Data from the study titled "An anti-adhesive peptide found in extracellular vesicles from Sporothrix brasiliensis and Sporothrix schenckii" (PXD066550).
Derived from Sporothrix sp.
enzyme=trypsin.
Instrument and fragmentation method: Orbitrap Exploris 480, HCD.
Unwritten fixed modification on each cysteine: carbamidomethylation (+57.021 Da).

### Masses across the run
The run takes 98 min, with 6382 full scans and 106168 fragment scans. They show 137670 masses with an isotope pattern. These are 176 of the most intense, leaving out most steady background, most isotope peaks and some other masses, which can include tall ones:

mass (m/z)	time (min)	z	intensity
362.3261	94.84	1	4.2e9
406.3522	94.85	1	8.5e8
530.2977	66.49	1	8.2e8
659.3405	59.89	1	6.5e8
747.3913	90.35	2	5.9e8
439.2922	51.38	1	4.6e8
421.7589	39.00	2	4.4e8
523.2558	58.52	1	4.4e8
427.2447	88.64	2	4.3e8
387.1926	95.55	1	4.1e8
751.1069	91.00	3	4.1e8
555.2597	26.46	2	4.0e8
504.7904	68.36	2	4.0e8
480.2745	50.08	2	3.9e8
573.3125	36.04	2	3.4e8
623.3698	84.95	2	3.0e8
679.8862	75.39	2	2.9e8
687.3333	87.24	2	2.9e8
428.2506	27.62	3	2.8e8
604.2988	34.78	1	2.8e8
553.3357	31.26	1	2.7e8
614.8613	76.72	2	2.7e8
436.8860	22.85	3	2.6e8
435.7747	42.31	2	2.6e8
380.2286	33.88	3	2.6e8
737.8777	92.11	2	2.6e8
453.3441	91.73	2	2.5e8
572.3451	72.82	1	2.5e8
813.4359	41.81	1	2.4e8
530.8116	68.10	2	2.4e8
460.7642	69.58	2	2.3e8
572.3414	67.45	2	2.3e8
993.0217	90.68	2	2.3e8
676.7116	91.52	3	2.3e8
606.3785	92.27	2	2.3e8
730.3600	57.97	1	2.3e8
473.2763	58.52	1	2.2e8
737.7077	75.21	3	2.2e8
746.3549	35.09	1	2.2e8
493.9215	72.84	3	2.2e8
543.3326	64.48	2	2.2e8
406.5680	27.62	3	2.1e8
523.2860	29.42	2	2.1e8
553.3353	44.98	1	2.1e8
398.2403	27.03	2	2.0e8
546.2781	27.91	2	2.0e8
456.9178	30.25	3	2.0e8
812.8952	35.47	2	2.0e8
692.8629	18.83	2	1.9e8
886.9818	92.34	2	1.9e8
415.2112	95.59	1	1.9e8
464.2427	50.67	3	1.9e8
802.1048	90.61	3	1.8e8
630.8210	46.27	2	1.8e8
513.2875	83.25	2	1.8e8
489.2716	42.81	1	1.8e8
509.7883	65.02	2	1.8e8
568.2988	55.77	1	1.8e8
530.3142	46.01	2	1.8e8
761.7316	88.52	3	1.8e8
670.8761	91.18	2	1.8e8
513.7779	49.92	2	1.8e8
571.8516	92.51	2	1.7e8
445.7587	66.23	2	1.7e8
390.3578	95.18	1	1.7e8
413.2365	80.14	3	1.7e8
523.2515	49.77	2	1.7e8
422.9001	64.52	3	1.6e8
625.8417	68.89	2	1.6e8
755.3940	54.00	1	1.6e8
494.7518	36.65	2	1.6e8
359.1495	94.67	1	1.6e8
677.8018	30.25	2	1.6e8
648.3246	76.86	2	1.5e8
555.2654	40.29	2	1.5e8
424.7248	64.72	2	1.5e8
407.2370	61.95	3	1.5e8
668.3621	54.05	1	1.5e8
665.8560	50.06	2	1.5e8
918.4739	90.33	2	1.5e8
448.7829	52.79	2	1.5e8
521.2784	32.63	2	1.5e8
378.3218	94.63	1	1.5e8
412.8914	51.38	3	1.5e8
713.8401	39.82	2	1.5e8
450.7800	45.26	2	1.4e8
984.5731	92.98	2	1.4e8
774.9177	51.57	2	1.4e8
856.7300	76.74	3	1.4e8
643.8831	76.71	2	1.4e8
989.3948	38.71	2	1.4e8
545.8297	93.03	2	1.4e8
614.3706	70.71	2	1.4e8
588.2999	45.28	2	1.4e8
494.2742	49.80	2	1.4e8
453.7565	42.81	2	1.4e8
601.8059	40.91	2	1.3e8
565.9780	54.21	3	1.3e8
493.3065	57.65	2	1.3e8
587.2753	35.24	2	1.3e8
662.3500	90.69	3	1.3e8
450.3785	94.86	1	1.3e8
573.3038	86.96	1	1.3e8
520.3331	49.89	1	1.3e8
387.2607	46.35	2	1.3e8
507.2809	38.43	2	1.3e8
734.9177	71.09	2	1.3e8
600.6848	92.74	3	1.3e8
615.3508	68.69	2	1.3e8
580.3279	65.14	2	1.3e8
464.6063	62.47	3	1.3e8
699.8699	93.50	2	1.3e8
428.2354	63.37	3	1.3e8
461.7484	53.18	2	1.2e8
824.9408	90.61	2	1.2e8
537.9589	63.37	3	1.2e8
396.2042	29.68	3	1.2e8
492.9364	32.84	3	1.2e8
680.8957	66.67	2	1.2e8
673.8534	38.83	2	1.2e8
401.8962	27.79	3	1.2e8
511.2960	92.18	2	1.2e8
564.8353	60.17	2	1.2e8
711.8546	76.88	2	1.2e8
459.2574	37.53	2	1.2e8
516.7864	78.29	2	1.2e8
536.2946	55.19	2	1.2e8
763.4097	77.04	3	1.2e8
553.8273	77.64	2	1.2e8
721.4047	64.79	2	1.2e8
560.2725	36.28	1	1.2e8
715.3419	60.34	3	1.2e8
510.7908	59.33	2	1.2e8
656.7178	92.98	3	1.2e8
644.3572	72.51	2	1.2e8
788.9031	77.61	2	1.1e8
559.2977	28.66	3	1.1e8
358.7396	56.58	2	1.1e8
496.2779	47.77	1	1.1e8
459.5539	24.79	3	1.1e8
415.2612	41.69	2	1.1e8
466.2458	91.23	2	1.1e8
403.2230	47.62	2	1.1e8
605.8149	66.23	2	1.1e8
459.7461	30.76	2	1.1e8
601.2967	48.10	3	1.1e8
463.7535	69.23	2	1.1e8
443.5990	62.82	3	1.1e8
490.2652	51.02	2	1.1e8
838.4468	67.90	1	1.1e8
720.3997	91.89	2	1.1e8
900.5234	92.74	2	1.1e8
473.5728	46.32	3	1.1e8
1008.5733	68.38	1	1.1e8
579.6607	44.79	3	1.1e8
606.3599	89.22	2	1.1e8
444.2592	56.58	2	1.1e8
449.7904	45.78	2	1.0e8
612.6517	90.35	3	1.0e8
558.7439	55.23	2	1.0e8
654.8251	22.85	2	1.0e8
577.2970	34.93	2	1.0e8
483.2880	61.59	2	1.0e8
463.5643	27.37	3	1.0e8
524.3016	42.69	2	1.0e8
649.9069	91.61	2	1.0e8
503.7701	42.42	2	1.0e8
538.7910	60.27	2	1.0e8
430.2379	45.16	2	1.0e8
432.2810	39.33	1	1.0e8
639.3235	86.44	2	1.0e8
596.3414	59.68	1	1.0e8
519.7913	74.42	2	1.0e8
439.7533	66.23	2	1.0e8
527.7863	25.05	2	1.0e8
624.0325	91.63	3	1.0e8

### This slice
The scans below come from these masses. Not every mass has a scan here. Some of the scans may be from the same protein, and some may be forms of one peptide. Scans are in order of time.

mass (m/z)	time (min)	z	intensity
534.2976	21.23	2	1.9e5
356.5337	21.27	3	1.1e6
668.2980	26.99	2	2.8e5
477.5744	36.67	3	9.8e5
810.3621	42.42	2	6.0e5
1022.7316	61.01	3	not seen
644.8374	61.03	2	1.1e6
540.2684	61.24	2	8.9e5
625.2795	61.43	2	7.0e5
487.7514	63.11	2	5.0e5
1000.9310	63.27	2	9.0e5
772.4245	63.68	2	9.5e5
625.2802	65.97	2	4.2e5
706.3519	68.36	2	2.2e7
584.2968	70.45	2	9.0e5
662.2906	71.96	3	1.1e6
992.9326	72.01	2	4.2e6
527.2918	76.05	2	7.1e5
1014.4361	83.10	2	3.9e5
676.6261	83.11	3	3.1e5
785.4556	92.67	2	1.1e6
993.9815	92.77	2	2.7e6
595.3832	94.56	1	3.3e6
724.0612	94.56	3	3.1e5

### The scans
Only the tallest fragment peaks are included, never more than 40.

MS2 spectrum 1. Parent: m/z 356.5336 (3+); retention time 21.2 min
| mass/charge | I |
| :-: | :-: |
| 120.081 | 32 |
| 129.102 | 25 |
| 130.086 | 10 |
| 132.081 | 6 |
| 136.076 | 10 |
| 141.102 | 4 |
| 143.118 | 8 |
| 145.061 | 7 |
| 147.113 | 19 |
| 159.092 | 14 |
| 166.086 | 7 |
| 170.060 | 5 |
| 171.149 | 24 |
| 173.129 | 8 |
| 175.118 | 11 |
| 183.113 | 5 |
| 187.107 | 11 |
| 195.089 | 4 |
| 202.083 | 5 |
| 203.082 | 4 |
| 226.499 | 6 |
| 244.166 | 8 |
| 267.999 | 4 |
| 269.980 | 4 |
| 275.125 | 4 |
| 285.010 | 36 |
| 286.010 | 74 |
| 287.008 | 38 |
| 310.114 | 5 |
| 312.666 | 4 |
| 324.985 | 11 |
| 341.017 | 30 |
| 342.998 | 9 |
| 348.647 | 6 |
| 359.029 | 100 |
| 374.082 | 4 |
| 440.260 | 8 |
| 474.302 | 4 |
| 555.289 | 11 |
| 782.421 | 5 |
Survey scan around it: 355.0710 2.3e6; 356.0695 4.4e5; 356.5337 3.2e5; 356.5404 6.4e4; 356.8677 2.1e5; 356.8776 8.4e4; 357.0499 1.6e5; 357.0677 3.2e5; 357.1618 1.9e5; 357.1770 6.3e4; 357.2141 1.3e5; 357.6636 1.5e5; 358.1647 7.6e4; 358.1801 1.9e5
Proposed peptide: VVSGGLDGHVK
Certainty: very likely
Protein: U3 small nucleolar RNA-associated protein 15 (utp15, A0ABP0CLS2, Sporothrix eucalyptigena)
Assigned peaks:
y1	147.11
y4	440.26
y5	555.29
y8	782.42
y1-18	129.10
y1-17	130.09
a2	171.15

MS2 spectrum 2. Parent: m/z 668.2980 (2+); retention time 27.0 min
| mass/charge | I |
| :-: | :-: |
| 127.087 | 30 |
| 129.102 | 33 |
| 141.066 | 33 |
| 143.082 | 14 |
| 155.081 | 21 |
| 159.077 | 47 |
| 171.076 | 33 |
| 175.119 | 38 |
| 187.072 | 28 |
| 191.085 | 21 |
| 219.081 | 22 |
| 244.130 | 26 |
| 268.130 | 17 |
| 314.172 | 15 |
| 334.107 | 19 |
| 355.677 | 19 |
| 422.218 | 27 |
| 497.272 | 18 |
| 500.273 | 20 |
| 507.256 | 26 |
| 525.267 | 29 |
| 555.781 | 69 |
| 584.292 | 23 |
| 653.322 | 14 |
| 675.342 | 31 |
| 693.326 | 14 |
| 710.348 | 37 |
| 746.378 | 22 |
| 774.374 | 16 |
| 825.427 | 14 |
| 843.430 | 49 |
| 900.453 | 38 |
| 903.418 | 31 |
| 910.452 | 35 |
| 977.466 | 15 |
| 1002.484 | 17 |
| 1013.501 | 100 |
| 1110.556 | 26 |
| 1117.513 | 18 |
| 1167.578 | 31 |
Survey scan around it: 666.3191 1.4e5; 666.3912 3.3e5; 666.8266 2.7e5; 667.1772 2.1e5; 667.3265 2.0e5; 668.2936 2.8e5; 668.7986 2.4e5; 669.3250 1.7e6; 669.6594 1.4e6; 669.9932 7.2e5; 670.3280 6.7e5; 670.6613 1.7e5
Proposed peptide: M(+15.99)ADVEEANDAVR
Certainty: very likely
Protein: Non-histone protein (NHP10, A0ABP0BWF7, Sporothrix eucalyptigena)
Assigned peaks:
y1	175.12
y7	774.37
y8	903.42
y9	1002.48
y10	1117.51
b2	219.08
b3	334.11
b2-64	155.08
a2	191.09

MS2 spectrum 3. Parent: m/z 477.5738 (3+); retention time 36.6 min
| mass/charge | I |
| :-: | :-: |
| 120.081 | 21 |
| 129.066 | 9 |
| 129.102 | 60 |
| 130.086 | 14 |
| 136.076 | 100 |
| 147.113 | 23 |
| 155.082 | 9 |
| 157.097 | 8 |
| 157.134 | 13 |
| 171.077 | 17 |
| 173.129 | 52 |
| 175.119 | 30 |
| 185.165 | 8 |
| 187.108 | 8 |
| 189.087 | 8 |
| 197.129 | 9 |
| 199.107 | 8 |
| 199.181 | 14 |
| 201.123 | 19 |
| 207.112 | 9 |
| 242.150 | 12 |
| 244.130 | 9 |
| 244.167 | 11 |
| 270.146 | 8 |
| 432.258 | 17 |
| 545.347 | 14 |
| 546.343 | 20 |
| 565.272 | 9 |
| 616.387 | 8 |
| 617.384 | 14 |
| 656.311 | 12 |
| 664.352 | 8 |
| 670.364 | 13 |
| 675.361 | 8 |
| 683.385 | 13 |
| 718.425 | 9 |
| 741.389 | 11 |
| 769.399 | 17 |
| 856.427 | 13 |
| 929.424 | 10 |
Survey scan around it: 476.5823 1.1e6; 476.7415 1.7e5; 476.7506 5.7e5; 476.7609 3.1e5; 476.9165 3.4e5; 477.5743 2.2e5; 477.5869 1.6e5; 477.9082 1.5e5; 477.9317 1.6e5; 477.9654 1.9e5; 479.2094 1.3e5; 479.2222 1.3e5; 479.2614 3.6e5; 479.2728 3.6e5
Proposed peptide: TVTSLCLASHGER
Certainty: near certain
Protein: U3 small nucleolar RNA-associated protein 15 (utp15, A0ABP0CLS2, Sporothrix eucalyptigena)
Assigned peaks:
y1	175.12
y6	656.31
y7	769.40
y8	929.42
y10^2	565.27
b2	201.12
a2	173.13

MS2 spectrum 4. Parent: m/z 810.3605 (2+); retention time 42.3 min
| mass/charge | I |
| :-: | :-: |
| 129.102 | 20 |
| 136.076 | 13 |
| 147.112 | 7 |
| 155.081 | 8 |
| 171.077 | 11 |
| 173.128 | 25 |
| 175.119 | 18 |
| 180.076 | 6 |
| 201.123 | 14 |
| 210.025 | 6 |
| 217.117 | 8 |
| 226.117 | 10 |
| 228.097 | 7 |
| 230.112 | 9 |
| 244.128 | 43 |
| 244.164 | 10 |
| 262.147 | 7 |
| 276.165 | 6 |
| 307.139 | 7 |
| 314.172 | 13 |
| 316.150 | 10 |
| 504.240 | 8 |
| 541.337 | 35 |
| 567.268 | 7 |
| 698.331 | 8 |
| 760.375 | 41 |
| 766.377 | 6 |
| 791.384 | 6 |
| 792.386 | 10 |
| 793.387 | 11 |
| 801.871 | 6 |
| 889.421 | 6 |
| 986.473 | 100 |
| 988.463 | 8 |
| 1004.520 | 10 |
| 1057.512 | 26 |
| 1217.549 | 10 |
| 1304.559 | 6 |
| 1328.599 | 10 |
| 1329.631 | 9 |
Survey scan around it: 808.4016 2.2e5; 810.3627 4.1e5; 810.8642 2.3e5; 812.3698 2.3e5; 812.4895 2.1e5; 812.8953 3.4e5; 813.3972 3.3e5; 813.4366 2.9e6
Proposed peptide: SLDSCAPEPQCISR
Certainty: near certain
Protein: Crh-like protein (UTR2, A0ABP0D1X2, Sporothrix eucalyptigena)
Assigned peaks:
y1	175.12
y2	262.15
y6	760.38
y7	889.42
y8	986.47
y9	1057.51
y10	1217.55
y11	1304.56
b2	201.12
b3	316.15
a2	173.13
int. PQ	226.12

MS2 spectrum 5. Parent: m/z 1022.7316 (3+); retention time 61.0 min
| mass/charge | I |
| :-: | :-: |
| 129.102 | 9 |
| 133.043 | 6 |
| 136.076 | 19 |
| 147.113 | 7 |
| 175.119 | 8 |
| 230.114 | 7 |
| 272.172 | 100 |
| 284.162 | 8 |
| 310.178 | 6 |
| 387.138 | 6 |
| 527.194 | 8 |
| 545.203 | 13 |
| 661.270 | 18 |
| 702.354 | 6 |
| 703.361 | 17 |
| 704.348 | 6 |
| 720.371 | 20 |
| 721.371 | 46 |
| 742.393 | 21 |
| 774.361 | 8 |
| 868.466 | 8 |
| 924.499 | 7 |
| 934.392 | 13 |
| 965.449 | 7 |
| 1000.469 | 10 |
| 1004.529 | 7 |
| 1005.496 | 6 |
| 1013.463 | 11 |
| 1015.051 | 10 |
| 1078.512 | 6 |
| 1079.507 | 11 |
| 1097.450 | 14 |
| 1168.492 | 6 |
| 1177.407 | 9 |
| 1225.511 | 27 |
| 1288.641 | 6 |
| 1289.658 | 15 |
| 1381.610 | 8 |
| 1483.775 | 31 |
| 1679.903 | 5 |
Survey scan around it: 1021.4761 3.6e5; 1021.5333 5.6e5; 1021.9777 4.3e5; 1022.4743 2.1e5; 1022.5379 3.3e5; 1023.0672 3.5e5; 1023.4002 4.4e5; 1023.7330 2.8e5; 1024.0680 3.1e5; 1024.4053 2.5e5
Proposed peptide: CPESAPCCSQYGQCGVGAYCLGGCDPR
Certainty: very likely
Protein: Crh-like protein (UTR2, A0ABP0D1X2, Sporothrix eucalyptigena)
Assigned peaks:
y1	175.12
y2	272.17
y6	661.27
y7	774.36
y8	934.39
y9	1097.45
y10	1168.49
y11	1225.51
y13	1381.61
b3	387.14
b5	545.20
b10	1177.41
b5-18	527.19
a1	133.04
Y immonium	136.08

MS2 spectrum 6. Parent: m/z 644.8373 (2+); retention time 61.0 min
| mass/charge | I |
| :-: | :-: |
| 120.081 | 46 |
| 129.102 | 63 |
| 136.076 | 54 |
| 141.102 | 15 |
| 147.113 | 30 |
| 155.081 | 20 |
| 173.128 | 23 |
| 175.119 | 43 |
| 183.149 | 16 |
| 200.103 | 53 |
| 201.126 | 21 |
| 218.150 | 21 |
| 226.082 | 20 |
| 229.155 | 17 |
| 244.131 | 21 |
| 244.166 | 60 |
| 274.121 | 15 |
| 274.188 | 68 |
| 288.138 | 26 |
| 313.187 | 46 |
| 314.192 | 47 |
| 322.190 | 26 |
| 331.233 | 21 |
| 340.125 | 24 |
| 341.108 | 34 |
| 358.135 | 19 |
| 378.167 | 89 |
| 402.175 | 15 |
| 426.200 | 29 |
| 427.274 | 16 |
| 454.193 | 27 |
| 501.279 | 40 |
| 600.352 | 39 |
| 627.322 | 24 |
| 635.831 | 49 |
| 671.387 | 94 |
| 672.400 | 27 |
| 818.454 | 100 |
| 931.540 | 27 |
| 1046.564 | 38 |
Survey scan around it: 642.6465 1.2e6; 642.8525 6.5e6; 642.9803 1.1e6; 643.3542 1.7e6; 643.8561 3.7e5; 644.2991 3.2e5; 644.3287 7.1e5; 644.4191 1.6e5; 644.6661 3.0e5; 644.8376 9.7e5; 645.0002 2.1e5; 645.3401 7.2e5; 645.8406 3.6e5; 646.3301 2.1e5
Proposed peptide: QNDLFAVTAGPR
Certainty: near certain
Protein: U3 small nucleolar RNA-associated protein 15 (utp15, A0ABP0CLS2, Sporothrix eucalyptigena)
Assigned peaks:
y1	175.12
y5	501.28
y6	600.35
y7	671.39
y8	818.45
y9	931.54
y10	1046.56
b3	358.14
b2-17	226.08
b3-18	340.13
b3-17	341.11
b4-17	454.19
prec-18^2	635.83
int. GP	155.08
F immonium	120.08

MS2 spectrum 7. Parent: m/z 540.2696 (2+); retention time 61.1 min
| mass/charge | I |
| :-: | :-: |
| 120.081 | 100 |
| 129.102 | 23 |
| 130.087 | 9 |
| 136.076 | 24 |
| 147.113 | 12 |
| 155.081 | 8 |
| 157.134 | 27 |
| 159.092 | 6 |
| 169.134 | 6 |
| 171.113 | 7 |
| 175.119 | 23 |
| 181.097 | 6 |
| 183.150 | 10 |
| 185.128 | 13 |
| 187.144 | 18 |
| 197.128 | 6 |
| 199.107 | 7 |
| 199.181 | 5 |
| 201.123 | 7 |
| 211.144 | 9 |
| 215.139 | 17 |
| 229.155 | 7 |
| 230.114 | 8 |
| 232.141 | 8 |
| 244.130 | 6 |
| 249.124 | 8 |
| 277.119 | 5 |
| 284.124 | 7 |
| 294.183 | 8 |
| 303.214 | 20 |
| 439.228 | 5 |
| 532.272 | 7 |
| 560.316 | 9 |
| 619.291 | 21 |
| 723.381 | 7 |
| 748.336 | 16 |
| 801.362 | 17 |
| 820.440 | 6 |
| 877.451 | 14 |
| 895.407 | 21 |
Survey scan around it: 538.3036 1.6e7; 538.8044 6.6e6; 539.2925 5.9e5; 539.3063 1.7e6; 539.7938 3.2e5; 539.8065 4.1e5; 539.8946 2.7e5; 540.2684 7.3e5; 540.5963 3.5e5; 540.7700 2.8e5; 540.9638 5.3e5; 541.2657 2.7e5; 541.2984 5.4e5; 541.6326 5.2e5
Proposed peptide: ALFESGNWR
Certainty: near certain
Protein: Translation machinery-associated protein 46 (TMA46, A0ABP0C3N9, Sporothrix eucalyptigena)
Assigned peaks:
y1	175.12
y5	619.29
y6	748.34
y7	895.41
b2	185.13
a2	157.13
int. FE-28	249.12
int. FE	277.12
F immonium	120.08
W immonium	159.09

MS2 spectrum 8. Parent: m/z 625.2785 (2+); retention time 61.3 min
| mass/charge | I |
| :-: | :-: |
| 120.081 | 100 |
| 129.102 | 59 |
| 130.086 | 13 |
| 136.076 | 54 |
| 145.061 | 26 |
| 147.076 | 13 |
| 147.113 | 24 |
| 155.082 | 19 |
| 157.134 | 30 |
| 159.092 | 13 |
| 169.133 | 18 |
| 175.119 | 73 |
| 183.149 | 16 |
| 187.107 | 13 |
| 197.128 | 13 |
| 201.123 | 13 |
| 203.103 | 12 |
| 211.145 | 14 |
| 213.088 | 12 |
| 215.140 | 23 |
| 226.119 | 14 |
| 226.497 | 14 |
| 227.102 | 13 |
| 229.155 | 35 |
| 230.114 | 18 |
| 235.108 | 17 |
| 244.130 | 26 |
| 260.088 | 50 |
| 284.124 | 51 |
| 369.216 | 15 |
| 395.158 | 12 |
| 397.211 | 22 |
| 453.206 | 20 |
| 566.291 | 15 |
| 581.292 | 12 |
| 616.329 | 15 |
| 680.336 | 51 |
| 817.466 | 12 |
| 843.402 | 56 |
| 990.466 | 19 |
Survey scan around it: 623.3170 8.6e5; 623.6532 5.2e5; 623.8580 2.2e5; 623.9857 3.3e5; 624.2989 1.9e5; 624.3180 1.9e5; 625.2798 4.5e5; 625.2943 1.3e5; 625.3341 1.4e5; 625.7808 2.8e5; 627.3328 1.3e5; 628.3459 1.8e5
Proposed peptide: SGDFYNLYDR
Certainty: near certain
Protein: Cell wall mannoprotein PIR1-like C-terminal domain-containing protein (SEUCBS140593_001027, A0ABP0AUV7, Sporothrix eucalyptigena)
Assigned peaks:
y1	175.12
y3	453.21
y4	566.29
y5	680.34
y6	843.40
y7	990.47
b2	145.06
b3	260.09
F immonium	120.08
Y immonium	136.08

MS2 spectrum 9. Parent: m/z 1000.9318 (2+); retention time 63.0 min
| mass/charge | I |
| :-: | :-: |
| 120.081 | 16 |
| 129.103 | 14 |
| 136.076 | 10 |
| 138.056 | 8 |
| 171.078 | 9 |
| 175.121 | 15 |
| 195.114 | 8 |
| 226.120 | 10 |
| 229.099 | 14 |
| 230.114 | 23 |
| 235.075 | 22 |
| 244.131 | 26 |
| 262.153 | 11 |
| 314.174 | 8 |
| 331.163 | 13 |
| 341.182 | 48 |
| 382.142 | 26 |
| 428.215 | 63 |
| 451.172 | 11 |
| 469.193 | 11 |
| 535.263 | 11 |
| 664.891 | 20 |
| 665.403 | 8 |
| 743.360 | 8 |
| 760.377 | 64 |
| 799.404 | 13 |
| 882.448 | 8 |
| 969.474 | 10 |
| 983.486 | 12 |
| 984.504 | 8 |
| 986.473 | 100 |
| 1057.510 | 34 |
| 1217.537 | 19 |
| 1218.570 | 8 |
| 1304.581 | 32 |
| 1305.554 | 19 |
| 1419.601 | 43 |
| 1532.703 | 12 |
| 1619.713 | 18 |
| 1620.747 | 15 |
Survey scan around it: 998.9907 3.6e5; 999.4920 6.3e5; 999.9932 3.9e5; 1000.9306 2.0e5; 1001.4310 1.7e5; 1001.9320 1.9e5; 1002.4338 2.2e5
Compared with scan 4, the neutral mass is about 381.14 Da heavier. Shared peaks include scan 4's y1, y2, y6, y8, y9, y10 and y11.
Proposed peptide: M(+15.99)SFSLDSCAPEPQCISR
Certainty: near certain
Protein: Crh-like protein (UTR2, A0ABP0D1X2, Sporothrix eucalyptigena)
Assigned peaks:
y1	175.12
y2	262.15
y4	535.26
y6	760.38
y8	986.47
y9	1057.51
y10	1217.54
y11	1304.58
y12	1419.60
y13	1532.70
y14	1619.71
b2	235.08
b3	382.14
y6-17	743.36
b2-64	171.08
b4-18	451.17
int. PQ	226.12
F immonium	120.08

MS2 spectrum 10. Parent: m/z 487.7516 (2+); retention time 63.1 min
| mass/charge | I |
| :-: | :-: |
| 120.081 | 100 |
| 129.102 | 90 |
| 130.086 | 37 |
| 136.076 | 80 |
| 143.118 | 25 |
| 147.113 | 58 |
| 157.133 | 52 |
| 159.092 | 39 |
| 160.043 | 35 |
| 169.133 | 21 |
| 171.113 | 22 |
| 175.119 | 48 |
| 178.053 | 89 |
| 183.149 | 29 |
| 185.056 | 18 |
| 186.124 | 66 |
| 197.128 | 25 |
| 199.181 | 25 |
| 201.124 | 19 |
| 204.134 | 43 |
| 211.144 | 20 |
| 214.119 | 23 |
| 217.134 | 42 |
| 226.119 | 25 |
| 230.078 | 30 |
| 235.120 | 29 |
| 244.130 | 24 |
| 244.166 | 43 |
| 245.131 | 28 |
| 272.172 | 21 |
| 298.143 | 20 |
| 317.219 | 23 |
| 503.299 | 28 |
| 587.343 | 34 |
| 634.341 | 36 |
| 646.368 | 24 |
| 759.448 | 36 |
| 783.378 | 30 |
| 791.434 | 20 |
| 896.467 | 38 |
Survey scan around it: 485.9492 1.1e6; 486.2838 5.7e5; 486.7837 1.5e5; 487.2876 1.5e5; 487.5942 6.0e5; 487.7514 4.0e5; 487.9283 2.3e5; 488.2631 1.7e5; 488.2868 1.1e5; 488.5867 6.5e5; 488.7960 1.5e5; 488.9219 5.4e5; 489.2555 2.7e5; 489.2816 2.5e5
Proposed peptide: DNLEWLGK
Certainty: near certain
Protein: 26S proteasome regulatory subunit RPN2 (RPN2, A0ABP0BZU6, Sporothrix eucalyptigena)
Assigned peaks:
y1	147.11
y2	204.13
y3	317.22
y4	503.30
b2	230.08
y1-18	129.10
y1-17	130.09
y2-18	186.12
W immonium	159.09

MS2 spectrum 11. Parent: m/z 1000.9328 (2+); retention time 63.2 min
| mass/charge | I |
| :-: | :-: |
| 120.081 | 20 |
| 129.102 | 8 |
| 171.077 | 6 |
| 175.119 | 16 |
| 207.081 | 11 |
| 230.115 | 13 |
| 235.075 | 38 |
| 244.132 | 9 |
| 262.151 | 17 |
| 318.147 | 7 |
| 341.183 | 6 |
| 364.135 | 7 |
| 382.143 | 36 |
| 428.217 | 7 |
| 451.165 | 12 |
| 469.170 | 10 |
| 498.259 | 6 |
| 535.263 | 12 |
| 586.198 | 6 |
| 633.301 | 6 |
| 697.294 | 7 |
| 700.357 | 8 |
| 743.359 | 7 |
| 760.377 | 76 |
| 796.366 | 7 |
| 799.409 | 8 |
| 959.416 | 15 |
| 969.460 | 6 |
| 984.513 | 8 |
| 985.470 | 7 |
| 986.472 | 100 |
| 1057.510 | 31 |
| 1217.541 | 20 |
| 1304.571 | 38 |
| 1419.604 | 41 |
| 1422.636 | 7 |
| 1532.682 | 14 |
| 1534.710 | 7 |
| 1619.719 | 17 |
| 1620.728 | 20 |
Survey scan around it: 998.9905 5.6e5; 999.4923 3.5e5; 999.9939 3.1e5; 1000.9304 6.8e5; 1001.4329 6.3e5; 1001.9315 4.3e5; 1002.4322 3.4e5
Same precursor as scan 9 and at about the same time. Recurring here: scan 9's y6, y8, y9, y10, y11, y12, y13 and y14.
Proposed peptide: M(+15.99)SFSLDSCAPEPQCISR
Certainty: near certain
Protein: Crh-like protein (UTR2, A0ABP0D1X2, Sporothrix eucalyptigena)
Assigned peaks:
y1	175.12
y2	262.15
y4	535.26
y6	760.38
y8	986.47
y9	1057.51
y10	1217.54
y11	1304.57
y12	1419.60
y13	1532.68
y14	1619.72
b2	235.08
b3	382.14
b4	469.17
b2-64	171.08
b3-64	318.15
b3-18	364.14
b4-18	451.17
a2	207.08
F immonium	120.08
y14+i	1620.73

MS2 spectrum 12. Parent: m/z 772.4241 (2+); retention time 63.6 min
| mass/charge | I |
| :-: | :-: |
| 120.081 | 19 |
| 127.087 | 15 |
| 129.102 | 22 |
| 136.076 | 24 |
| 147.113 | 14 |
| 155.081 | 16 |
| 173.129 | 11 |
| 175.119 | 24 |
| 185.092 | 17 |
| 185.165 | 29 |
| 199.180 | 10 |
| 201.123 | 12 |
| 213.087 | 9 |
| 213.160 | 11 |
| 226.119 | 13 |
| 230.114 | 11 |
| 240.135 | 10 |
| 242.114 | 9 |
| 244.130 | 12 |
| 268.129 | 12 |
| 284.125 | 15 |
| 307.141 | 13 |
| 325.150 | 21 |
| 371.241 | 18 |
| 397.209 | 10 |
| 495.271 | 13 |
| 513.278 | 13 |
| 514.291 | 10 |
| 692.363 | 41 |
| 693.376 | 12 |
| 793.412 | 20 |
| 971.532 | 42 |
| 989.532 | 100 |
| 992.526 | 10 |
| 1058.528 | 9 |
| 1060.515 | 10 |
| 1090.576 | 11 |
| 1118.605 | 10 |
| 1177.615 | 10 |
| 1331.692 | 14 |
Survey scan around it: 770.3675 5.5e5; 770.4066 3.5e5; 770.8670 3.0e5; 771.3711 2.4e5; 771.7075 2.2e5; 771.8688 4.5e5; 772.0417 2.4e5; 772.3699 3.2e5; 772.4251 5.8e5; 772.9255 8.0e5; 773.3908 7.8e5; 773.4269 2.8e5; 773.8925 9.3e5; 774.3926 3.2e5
Proposed peptide: LVGPSTPVTPETFAK
Certainty: near certain
Protein: Translation machinery-associated protein 46 (TMA46, A0ABP0C3N9, Sporothrix eucalyptigena)
Assigned peaks:
y1	147.11
y6	692.36
y7	793.41
y7^2	397.21
y9	989.53
y9^2	495.27
y10	1090.58
y11	1177.62
y13	1331.69
b2	213.16
y1-18	129.10
y2-17	201.12
y9-18	971.53
a2	185.17
int. GP-28	127.09
int. GP	155.08
int. PS	185.09
int. GPS	242.11
F immonium	120.08

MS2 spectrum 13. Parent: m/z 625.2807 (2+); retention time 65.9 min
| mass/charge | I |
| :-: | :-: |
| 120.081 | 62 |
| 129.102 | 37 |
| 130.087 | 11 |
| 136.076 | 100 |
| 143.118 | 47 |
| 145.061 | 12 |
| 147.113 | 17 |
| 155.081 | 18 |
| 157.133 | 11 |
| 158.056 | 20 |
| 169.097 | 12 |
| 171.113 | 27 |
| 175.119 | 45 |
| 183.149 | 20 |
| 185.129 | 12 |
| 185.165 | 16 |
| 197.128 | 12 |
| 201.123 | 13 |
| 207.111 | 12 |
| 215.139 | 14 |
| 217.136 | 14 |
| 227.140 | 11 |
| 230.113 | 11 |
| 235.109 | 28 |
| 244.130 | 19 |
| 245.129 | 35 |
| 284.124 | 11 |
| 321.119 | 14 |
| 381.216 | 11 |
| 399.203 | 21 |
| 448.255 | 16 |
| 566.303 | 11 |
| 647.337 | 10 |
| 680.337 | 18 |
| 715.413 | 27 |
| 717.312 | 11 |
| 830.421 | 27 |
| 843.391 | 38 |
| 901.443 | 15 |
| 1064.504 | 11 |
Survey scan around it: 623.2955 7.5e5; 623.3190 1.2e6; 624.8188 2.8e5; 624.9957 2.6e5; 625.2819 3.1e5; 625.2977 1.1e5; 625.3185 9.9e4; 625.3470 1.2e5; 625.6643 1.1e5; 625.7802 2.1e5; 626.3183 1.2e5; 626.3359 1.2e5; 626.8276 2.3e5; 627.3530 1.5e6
The same precursor as scan 8, but 5 min later. The peaks in common include that scan's b2, y1 and y5.
Proposed peptide: SGDFYNLYDR
Certainty: near certain
Protein: Cell wall mannoprotein PIR1-like C-terminal domain-containing protein (SEUCBS140593_001027, A0ABP0AUV7, Sporothrix eucalyptigena)
Assigned peaks:
y1	175.12
y5	680.34
b2	145.06
F immonium	120.08
Y immonium	136.08

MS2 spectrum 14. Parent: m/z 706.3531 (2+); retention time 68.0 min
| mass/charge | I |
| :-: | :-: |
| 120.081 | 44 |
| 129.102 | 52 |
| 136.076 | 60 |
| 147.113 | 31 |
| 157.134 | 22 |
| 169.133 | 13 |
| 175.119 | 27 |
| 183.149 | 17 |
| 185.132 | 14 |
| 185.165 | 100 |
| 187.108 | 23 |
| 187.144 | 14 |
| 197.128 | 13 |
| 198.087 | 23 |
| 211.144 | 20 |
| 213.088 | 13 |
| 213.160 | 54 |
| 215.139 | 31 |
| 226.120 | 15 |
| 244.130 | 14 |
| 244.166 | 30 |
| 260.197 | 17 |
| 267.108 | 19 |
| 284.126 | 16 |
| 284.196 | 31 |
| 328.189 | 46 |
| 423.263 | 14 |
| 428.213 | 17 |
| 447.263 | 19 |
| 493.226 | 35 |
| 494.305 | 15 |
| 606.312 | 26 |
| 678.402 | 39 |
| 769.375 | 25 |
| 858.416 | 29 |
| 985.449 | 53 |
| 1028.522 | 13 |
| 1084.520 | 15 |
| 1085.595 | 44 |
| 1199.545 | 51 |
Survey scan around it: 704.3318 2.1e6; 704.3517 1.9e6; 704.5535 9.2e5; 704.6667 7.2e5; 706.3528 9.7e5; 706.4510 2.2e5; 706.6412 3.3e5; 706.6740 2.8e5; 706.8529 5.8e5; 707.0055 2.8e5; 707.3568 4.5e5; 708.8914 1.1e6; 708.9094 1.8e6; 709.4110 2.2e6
Proposed peptide: IVDVSEYLGDSSK
Certainty: near certain
Protein: Crh-like protein (UTR2, A0ABP0D1X2, Sporothrix eucalyptigena)
Assigned peaks:
y1	147.11
y5	493.23
y6	606.31
y7	769.38
y9	985.45
y10	1084.52
y11	1199.55
b2	213.16
b3	328.19
y1-18	129.10
a2	185.17
int. VS	187.11
Y immonium	136.08

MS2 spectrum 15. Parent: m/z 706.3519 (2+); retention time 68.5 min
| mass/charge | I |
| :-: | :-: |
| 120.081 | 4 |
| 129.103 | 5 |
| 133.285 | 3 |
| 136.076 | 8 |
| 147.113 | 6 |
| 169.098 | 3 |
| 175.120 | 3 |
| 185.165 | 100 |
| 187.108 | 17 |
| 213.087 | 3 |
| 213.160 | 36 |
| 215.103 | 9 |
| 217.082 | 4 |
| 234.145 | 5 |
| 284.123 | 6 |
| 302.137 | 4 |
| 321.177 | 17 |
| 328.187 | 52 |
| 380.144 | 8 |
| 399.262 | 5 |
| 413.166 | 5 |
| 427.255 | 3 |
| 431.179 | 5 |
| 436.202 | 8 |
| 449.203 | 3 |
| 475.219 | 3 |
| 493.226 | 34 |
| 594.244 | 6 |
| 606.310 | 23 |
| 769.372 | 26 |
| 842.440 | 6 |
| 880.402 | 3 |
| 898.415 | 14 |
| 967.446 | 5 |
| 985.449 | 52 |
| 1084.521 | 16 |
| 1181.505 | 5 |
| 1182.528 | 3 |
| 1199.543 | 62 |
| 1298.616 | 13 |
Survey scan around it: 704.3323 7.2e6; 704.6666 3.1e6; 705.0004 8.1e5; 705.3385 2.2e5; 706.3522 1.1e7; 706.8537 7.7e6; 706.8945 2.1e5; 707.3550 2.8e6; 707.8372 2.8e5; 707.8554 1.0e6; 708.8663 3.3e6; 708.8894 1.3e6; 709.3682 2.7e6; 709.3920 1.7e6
The same precursor as scan 14. Shared peaks include that scan's b3, y1, y5, y6, y7, y9, y10 and y11.
Proposed peptide: IVDVSEYLGDSSK
Certainty: near certain
Protein: Crh-like protein (UTR2, A0ABP0D1X2, Sporothrix eucalyptigena)
Assigned peaks:
y1	147.11
y2	234.15
y3	321.18
y4	436.20
y5	493.23
y6	606.31
y7	769.37
y8	898.42
y9	985.45
y10	1084.52
y11	1199.54
y12	1298.62
b2	213.16
b3	328.19
b4	427.26
y1-18	129.10
y5-18	475.22
y8-18	880.40
y9-18	967.45
y11-17	1182.53
a2	185.17
a4	399.26
int. VS-18	169.10
int. VS	187.11
int. VD	215.10
int. SE	217.08
int. DVS-18	284.12
int. DVS	302.14
int. SEY	380.14
int. DVSE	431.18
int. YLGD	449.20
Y immonium	136.08

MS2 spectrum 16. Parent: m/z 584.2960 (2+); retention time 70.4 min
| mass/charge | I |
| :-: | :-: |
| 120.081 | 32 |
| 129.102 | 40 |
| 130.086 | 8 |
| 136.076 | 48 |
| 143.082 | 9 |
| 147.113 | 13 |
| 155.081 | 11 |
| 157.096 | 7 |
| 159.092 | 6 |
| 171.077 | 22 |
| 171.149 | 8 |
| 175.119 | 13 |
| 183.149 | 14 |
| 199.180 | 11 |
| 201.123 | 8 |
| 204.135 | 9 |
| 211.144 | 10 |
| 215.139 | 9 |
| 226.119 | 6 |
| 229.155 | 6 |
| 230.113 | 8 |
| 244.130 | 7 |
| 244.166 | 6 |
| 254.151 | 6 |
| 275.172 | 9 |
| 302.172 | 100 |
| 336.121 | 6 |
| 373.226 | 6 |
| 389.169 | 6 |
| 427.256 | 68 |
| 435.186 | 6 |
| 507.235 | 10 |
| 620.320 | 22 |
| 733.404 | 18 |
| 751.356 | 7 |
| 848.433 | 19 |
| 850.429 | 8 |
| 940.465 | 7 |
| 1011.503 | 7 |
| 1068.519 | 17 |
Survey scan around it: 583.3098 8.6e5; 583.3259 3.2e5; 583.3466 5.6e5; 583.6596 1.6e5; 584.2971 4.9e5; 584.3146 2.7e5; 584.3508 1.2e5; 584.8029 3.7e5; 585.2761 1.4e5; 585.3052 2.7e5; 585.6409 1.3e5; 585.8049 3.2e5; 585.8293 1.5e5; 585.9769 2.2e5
Proposed peptide: VGYDLLNMSR
Certainty: near certain
Protein: a variant or close relative of 26S proteasome regulatory subunit RPN2 (RPN2, A0ABP0BZU6, Sporothrix eucalyptigena)
Assigned peaks:
y1	175.12
y4	507.24
y5	620.32
y6	733.40
y7	848.43
y8	1011.50
y9	1068.52
b2	157.10
b4	435.19
a2	129.10
int. GYD	336.12
Y immonium	136.08

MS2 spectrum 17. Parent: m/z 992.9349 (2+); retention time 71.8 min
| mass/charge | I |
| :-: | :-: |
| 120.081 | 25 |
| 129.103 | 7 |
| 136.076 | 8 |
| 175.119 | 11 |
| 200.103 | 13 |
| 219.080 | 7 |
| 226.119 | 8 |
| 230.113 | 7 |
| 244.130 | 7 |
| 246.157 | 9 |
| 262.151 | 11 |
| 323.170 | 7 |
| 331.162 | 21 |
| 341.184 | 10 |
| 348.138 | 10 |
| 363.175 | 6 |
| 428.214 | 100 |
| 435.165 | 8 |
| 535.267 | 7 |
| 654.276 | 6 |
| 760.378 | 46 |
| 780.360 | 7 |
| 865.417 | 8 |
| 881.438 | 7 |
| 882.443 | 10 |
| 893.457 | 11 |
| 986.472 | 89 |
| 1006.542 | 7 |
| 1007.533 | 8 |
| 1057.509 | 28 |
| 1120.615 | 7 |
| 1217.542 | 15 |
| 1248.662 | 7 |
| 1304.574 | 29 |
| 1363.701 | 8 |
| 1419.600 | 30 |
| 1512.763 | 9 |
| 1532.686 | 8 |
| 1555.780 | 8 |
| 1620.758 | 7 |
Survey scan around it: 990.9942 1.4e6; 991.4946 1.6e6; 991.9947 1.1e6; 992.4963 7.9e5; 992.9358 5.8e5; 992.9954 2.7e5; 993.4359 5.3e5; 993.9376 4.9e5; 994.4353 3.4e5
Against scan 9, the neutral mass is about 15.99 Da lighter. Recurring here: scan 9's y4, y6, y8, y9, y10, y11, y12 and y13. Shifted by that mass: scan 9's b2 to 219.08.
Proposed peptide: MSFSLDSCAPEPQCISR
Certainty: near certain
Protein: Crh-like protein (UTR2, A0ABP0D1X2, Sporothrix eucalyptigena)
Assigned peaks:
y1	175.12
y2	262.15
y4	535.27
y6	760.38
y8	986.47
y9	1057.51
y10	1217.54
y11	1304.57
y12	1419.60
y13	1532.69
b2	219.08
b3-18	348.14
int. PQ	226.12
F immonium	120.08

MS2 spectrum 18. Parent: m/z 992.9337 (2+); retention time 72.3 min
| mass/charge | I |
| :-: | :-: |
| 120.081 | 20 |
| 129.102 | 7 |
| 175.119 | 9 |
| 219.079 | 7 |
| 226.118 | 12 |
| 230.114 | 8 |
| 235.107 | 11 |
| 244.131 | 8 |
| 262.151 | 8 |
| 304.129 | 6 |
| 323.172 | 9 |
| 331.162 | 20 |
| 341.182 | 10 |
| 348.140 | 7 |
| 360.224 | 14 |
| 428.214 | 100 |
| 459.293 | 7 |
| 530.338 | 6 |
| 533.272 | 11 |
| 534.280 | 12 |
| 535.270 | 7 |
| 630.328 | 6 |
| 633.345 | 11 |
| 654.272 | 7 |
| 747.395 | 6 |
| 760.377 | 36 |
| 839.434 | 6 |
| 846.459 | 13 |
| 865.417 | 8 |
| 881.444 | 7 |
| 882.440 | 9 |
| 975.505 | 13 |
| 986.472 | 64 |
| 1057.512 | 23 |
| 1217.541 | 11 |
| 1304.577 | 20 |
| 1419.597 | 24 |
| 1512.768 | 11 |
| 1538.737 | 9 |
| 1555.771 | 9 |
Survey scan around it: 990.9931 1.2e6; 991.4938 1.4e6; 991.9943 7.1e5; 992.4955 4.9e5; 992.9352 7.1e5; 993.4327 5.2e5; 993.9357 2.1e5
The same precursor as scan 17. Recurring here: scan 17's y2, y4, y6, y8, y9, y10, y11 and y12.
Proposed peptide: MSFSLDSCAPEPQCISR
Certainty: near certain
Protein: Crh-like protein (UTR2, A0ABP0D1X2, Sporothrix eucalyptigena)
Assigned peaks:
y1	175.12
y2	262.15
y4	535.27
y6	760.38
y8	986.47
y9	1057.51
y10	1217.54
y11	1304.58
y12	1419.60
b2	219.08
b3-18	348.14
F immonium	120.08

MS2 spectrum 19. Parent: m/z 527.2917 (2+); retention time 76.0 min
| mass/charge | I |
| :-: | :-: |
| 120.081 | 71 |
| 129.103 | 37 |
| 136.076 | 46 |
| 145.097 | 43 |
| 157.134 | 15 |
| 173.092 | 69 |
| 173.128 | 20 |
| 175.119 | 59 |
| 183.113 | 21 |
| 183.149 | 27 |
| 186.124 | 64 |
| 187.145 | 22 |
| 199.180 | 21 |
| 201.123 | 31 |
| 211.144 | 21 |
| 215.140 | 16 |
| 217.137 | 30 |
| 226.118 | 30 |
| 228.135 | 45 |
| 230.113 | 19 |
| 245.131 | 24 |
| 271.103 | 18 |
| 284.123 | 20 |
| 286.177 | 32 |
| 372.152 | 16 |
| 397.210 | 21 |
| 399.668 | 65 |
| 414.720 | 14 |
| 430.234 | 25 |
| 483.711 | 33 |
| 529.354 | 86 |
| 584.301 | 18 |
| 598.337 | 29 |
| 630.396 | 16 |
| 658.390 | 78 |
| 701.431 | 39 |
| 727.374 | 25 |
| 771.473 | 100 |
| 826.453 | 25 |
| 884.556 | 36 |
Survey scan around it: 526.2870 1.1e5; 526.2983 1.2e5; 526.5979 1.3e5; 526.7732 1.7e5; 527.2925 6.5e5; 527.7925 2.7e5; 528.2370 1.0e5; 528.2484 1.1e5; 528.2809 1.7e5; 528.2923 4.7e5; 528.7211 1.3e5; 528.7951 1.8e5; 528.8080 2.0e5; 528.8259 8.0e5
Proposed peptide: LNVEFLYR
Certainty: near certain
Protein: 26S proteasome regulatory subunit RPN2 (RPN2, A0ABP0BZU6, Sporothrix eucalyptigena)
Assigned peaks:
y1	175.12
y4	598.34
y5	727.37
y6	826.45
b2	228.14
F immonium	120.08
Y immonium	136.08

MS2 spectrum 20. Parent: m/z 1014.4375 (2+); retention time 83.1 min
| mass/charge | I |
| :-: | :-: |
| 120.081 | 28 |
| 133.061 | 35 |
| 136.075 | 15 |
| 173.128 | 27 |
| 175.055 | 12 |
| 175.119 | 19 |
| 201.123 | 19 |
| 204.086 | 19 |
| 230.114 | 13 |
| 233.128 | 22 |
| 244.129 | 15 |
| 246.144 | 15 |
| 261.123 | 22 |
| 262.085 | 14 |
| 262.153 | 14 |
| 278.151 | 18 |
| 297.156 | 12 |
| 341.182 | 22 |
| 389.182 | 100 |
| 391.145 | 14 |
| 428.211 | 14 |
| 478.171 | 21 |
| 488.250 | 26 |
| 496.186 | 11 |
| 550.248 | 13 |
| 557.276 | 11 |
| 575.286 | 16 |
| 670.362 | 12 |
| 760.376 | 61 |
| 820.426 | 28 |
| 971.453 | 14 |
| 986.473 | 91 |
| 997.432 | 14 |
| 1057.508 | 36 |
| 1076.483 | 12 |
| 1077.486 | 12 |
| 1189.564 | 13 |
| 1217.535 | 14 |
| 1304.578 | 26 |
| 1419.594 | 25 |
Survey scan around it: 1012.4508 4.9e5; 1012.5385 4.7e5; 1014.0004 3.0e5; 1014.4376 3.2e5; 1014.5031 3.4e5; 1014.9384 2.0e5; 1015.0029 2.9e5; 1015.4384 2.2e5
Compared with scan 17, this peptide measures about 43.01 Da heavier. The peaks in common include scan 17's y1, y2, y6, y8, y9, y10, y11 and y12. Moved by the same mass: that scan's b2 to 262.09.
Proposed peptide: (+43.01)-MSFSLDSCAPEPQCISR
Certainty: very likely
Protein: Crh-like protein (UTR2, A0ABP0D1X2, Sporothrix eucalyptigena)
Assigned peaks:
y1	175.12
y2	262.15
y6	760.38
y8	986.47
y9	1057.51
y10	1217.54
y11	1304.58
y12	1419.59
b1	175.06
b2	262.09
b4	496.19
b3-18	391.15
b4-18	478.17
int. SL-28	173.13
int. SL	201.12
F immonium	120.08

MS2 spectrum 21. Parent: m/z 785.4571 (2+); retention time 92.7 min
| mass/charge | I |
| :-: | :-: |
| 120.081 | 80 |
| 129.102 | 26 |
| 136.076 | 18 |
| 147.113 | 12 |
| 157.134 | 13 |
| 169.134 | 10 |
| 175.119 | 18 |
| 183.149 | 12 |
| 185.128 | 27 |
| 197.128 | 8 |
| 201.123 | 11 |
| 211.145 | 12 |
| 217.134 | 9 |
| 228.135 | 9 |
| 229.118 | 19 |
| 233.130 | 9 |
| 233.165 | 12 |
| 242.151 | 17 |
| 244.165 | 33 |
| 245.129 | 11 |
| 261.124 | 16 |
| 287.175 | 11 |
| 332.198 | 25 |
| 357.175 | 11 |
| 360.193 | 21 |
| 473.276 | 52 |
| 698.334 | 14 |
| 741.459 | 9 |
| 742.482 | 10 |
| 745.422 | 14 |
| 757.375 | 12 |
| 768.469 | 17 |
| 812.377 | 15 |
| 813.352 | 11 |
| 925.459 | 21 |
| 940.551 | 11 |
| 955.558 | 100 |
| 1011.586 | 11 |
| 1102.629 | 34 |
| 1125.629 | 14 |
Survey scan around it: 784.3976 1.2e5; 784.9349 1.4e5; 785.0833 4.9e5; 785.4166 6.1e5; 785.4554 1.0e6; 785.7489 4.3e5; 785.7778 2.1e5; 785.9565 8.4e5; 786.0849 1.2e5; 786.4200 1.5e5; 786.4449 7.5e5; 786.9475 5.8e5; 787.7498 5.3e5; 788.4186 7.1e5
Proposed peptide: LAFLNAQAALEALPK
Certainty: near certain
Protein: glycerol-3-phosphate dehydrogenase (GUT2_1, A0ABP0BD51, Sporothrix eucalyptigena)
Assigned peaks:
y1	147.11
y2	244.17
y7	741.46
y9	940.55
y10	1011.59
y11	1125.63
b2	185.13
b3	332.20
y1-18	129.10
a2	157.13
F immonium	120.08

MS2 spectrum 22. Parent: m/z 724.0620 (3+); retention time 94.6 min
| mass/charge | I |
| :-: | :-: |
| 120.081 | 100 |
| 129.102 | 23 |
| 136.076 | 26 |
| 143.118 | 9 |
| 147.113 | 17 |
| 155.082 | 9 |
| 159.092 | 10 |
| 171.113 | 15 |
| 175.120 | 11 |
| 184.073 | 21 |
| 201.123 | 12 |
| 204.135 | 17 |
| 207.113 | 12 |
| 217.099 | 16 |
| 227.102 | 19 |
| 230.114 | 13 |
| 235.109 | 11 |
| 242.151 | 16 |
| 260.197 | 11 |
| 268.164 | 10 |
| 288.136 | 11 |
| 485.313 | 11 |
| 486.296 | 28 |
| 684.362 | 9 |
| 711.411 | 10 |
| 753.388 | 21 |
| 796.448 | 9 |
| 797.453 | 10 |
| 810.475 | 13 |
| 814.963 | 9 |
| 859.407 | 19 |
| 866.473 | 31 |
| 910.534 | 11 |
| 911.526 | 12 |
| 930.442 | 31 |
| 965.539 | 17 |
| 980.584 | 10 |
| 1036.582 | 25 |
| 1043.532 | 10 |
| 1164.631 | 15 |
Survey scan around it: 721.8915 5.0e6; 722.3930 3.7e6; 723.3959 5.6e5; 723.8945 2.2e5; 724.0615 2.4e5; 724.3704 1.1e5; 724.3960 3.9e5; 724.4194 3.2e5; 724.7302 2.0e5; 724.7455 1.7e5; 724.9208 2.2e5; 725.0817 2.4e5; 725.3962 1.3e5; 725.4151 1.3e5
Proposed peptide: PGLITATGVLGFLADEEPELK
Certainty: near certain
Protein: 26S proteasome regulatory subunit RPN2 (RPN2, A0ABP0BZU6, Sporothrix eucalyptigena)
Assigned peaks:
y1	147.11
y2	260.20
y4	486.30
y7	859.41
y8	930.44
y9	1043.53
b2	155.08
b3	268.16
b8	711.41
b9	810.48
b11	980.58
y1-18	129.10
int. ATG	230.11
F immonium	120.08

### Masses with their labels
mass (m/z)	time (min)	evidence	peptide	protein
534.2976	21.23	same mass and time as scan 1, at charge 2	VVSGGLDGHVK	utp15
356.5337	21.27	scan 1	VVSGGLDGHVK	utp15
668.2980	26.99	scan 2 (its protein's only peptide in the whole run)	M(+15.99)ADVEEANDAVR	NHP10 (rests on one peptide)
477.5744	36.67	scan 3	TVTSLCLASHGER	utp15
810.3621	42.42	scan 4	SLDSCAPEPQCISR	UTR2
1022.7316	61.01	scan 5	CPESAPCCSQYGQCGVGAYCLGGCDPR	UTR2
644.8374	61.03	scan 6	QNDLFAVTAGPR	utp15
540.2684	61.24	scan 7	ALFESGNWR	TMA46
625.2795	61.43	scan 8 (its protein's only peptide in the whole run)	SGDFYNLYDR	Cell wall mannoprotein PIR1-like C-terminal domain-containing protein (A0ABP0AUV7) (rests on one peptide)
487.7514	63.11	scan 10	DNLEWLGK	RPN2
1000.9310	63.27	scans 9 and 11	M(+15.99)SFSLDSCAPEPQCISR	UTR2
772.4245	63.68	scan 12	LVGPSTPVTPETFAK	TMA46
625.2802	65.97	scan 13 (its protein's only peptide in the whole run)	SGDFYNLYDR	Cell wall mannoprotein PIR1-like C-terminal domain-containing protein (A0ABP0AUV7) (rests on one peptide)
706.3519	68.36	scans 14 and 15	IVDVSEYLGDSSK	UTR2
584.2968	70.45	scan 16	VGYDLLNMSR	a variant or close relative of RPN2
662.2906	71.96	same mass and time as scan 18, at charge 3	MSFSLDSCAPEPQCISR	UTR2
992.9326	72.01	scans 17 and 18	MSFSLDSCAPEPQCISR	UTR2
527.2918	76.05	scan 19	LNVEFLYR	RPN2
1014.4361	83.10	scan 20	(+43.01)-MSFSLDSCAPEPQCISR	UTR2
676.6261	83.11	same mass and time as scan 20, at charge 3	(+43.01)-MSFSLDSCAPEPQCISR	UTR2
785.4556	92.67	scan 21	LAFLNAQAALEALPK	glycerol-3-phosphate dehydrogenase (A0ABP0BD51)
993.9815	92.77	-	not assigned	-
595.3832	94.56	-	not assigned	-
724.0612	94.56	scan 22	PGLITATGVLGFLADEEPELK	RPN2

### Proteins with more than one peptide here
- Scans 1, 3 and 6: 3 peptides of U3 small nucleolar RNA-associated protein 15 (utp15, A0ABP0CLS2, Sporothrix eucalyptigena). These scans cover residues 74-85 and 283-306 of its 563 residues.
- Scans 4, 5, 9, 11, 14, 15, 17, 18 and 20: 4 peptides of Crh-like protein (UTR2, A0ABP0D1X2, Sporothrix eucalyptigena). These scans cover residues 32-75 and 85-97 of its 456 residues.
- Scans 7 and 12: 2 peptides of Translation machinery-associated protein 46 (TMA46, A0ABP0C3N9, Sporothrix eucalyptigena). These scans cover residues 248-262 and 287-295 of its 361 residues.
- Scans 10, 16, 19 and 22: 4 peptides of 26S proteasome regulatory subunit RPN2 (RPN2, A0ABP0BZU6, Sporothrix eucalyptigena) or of its close relatives.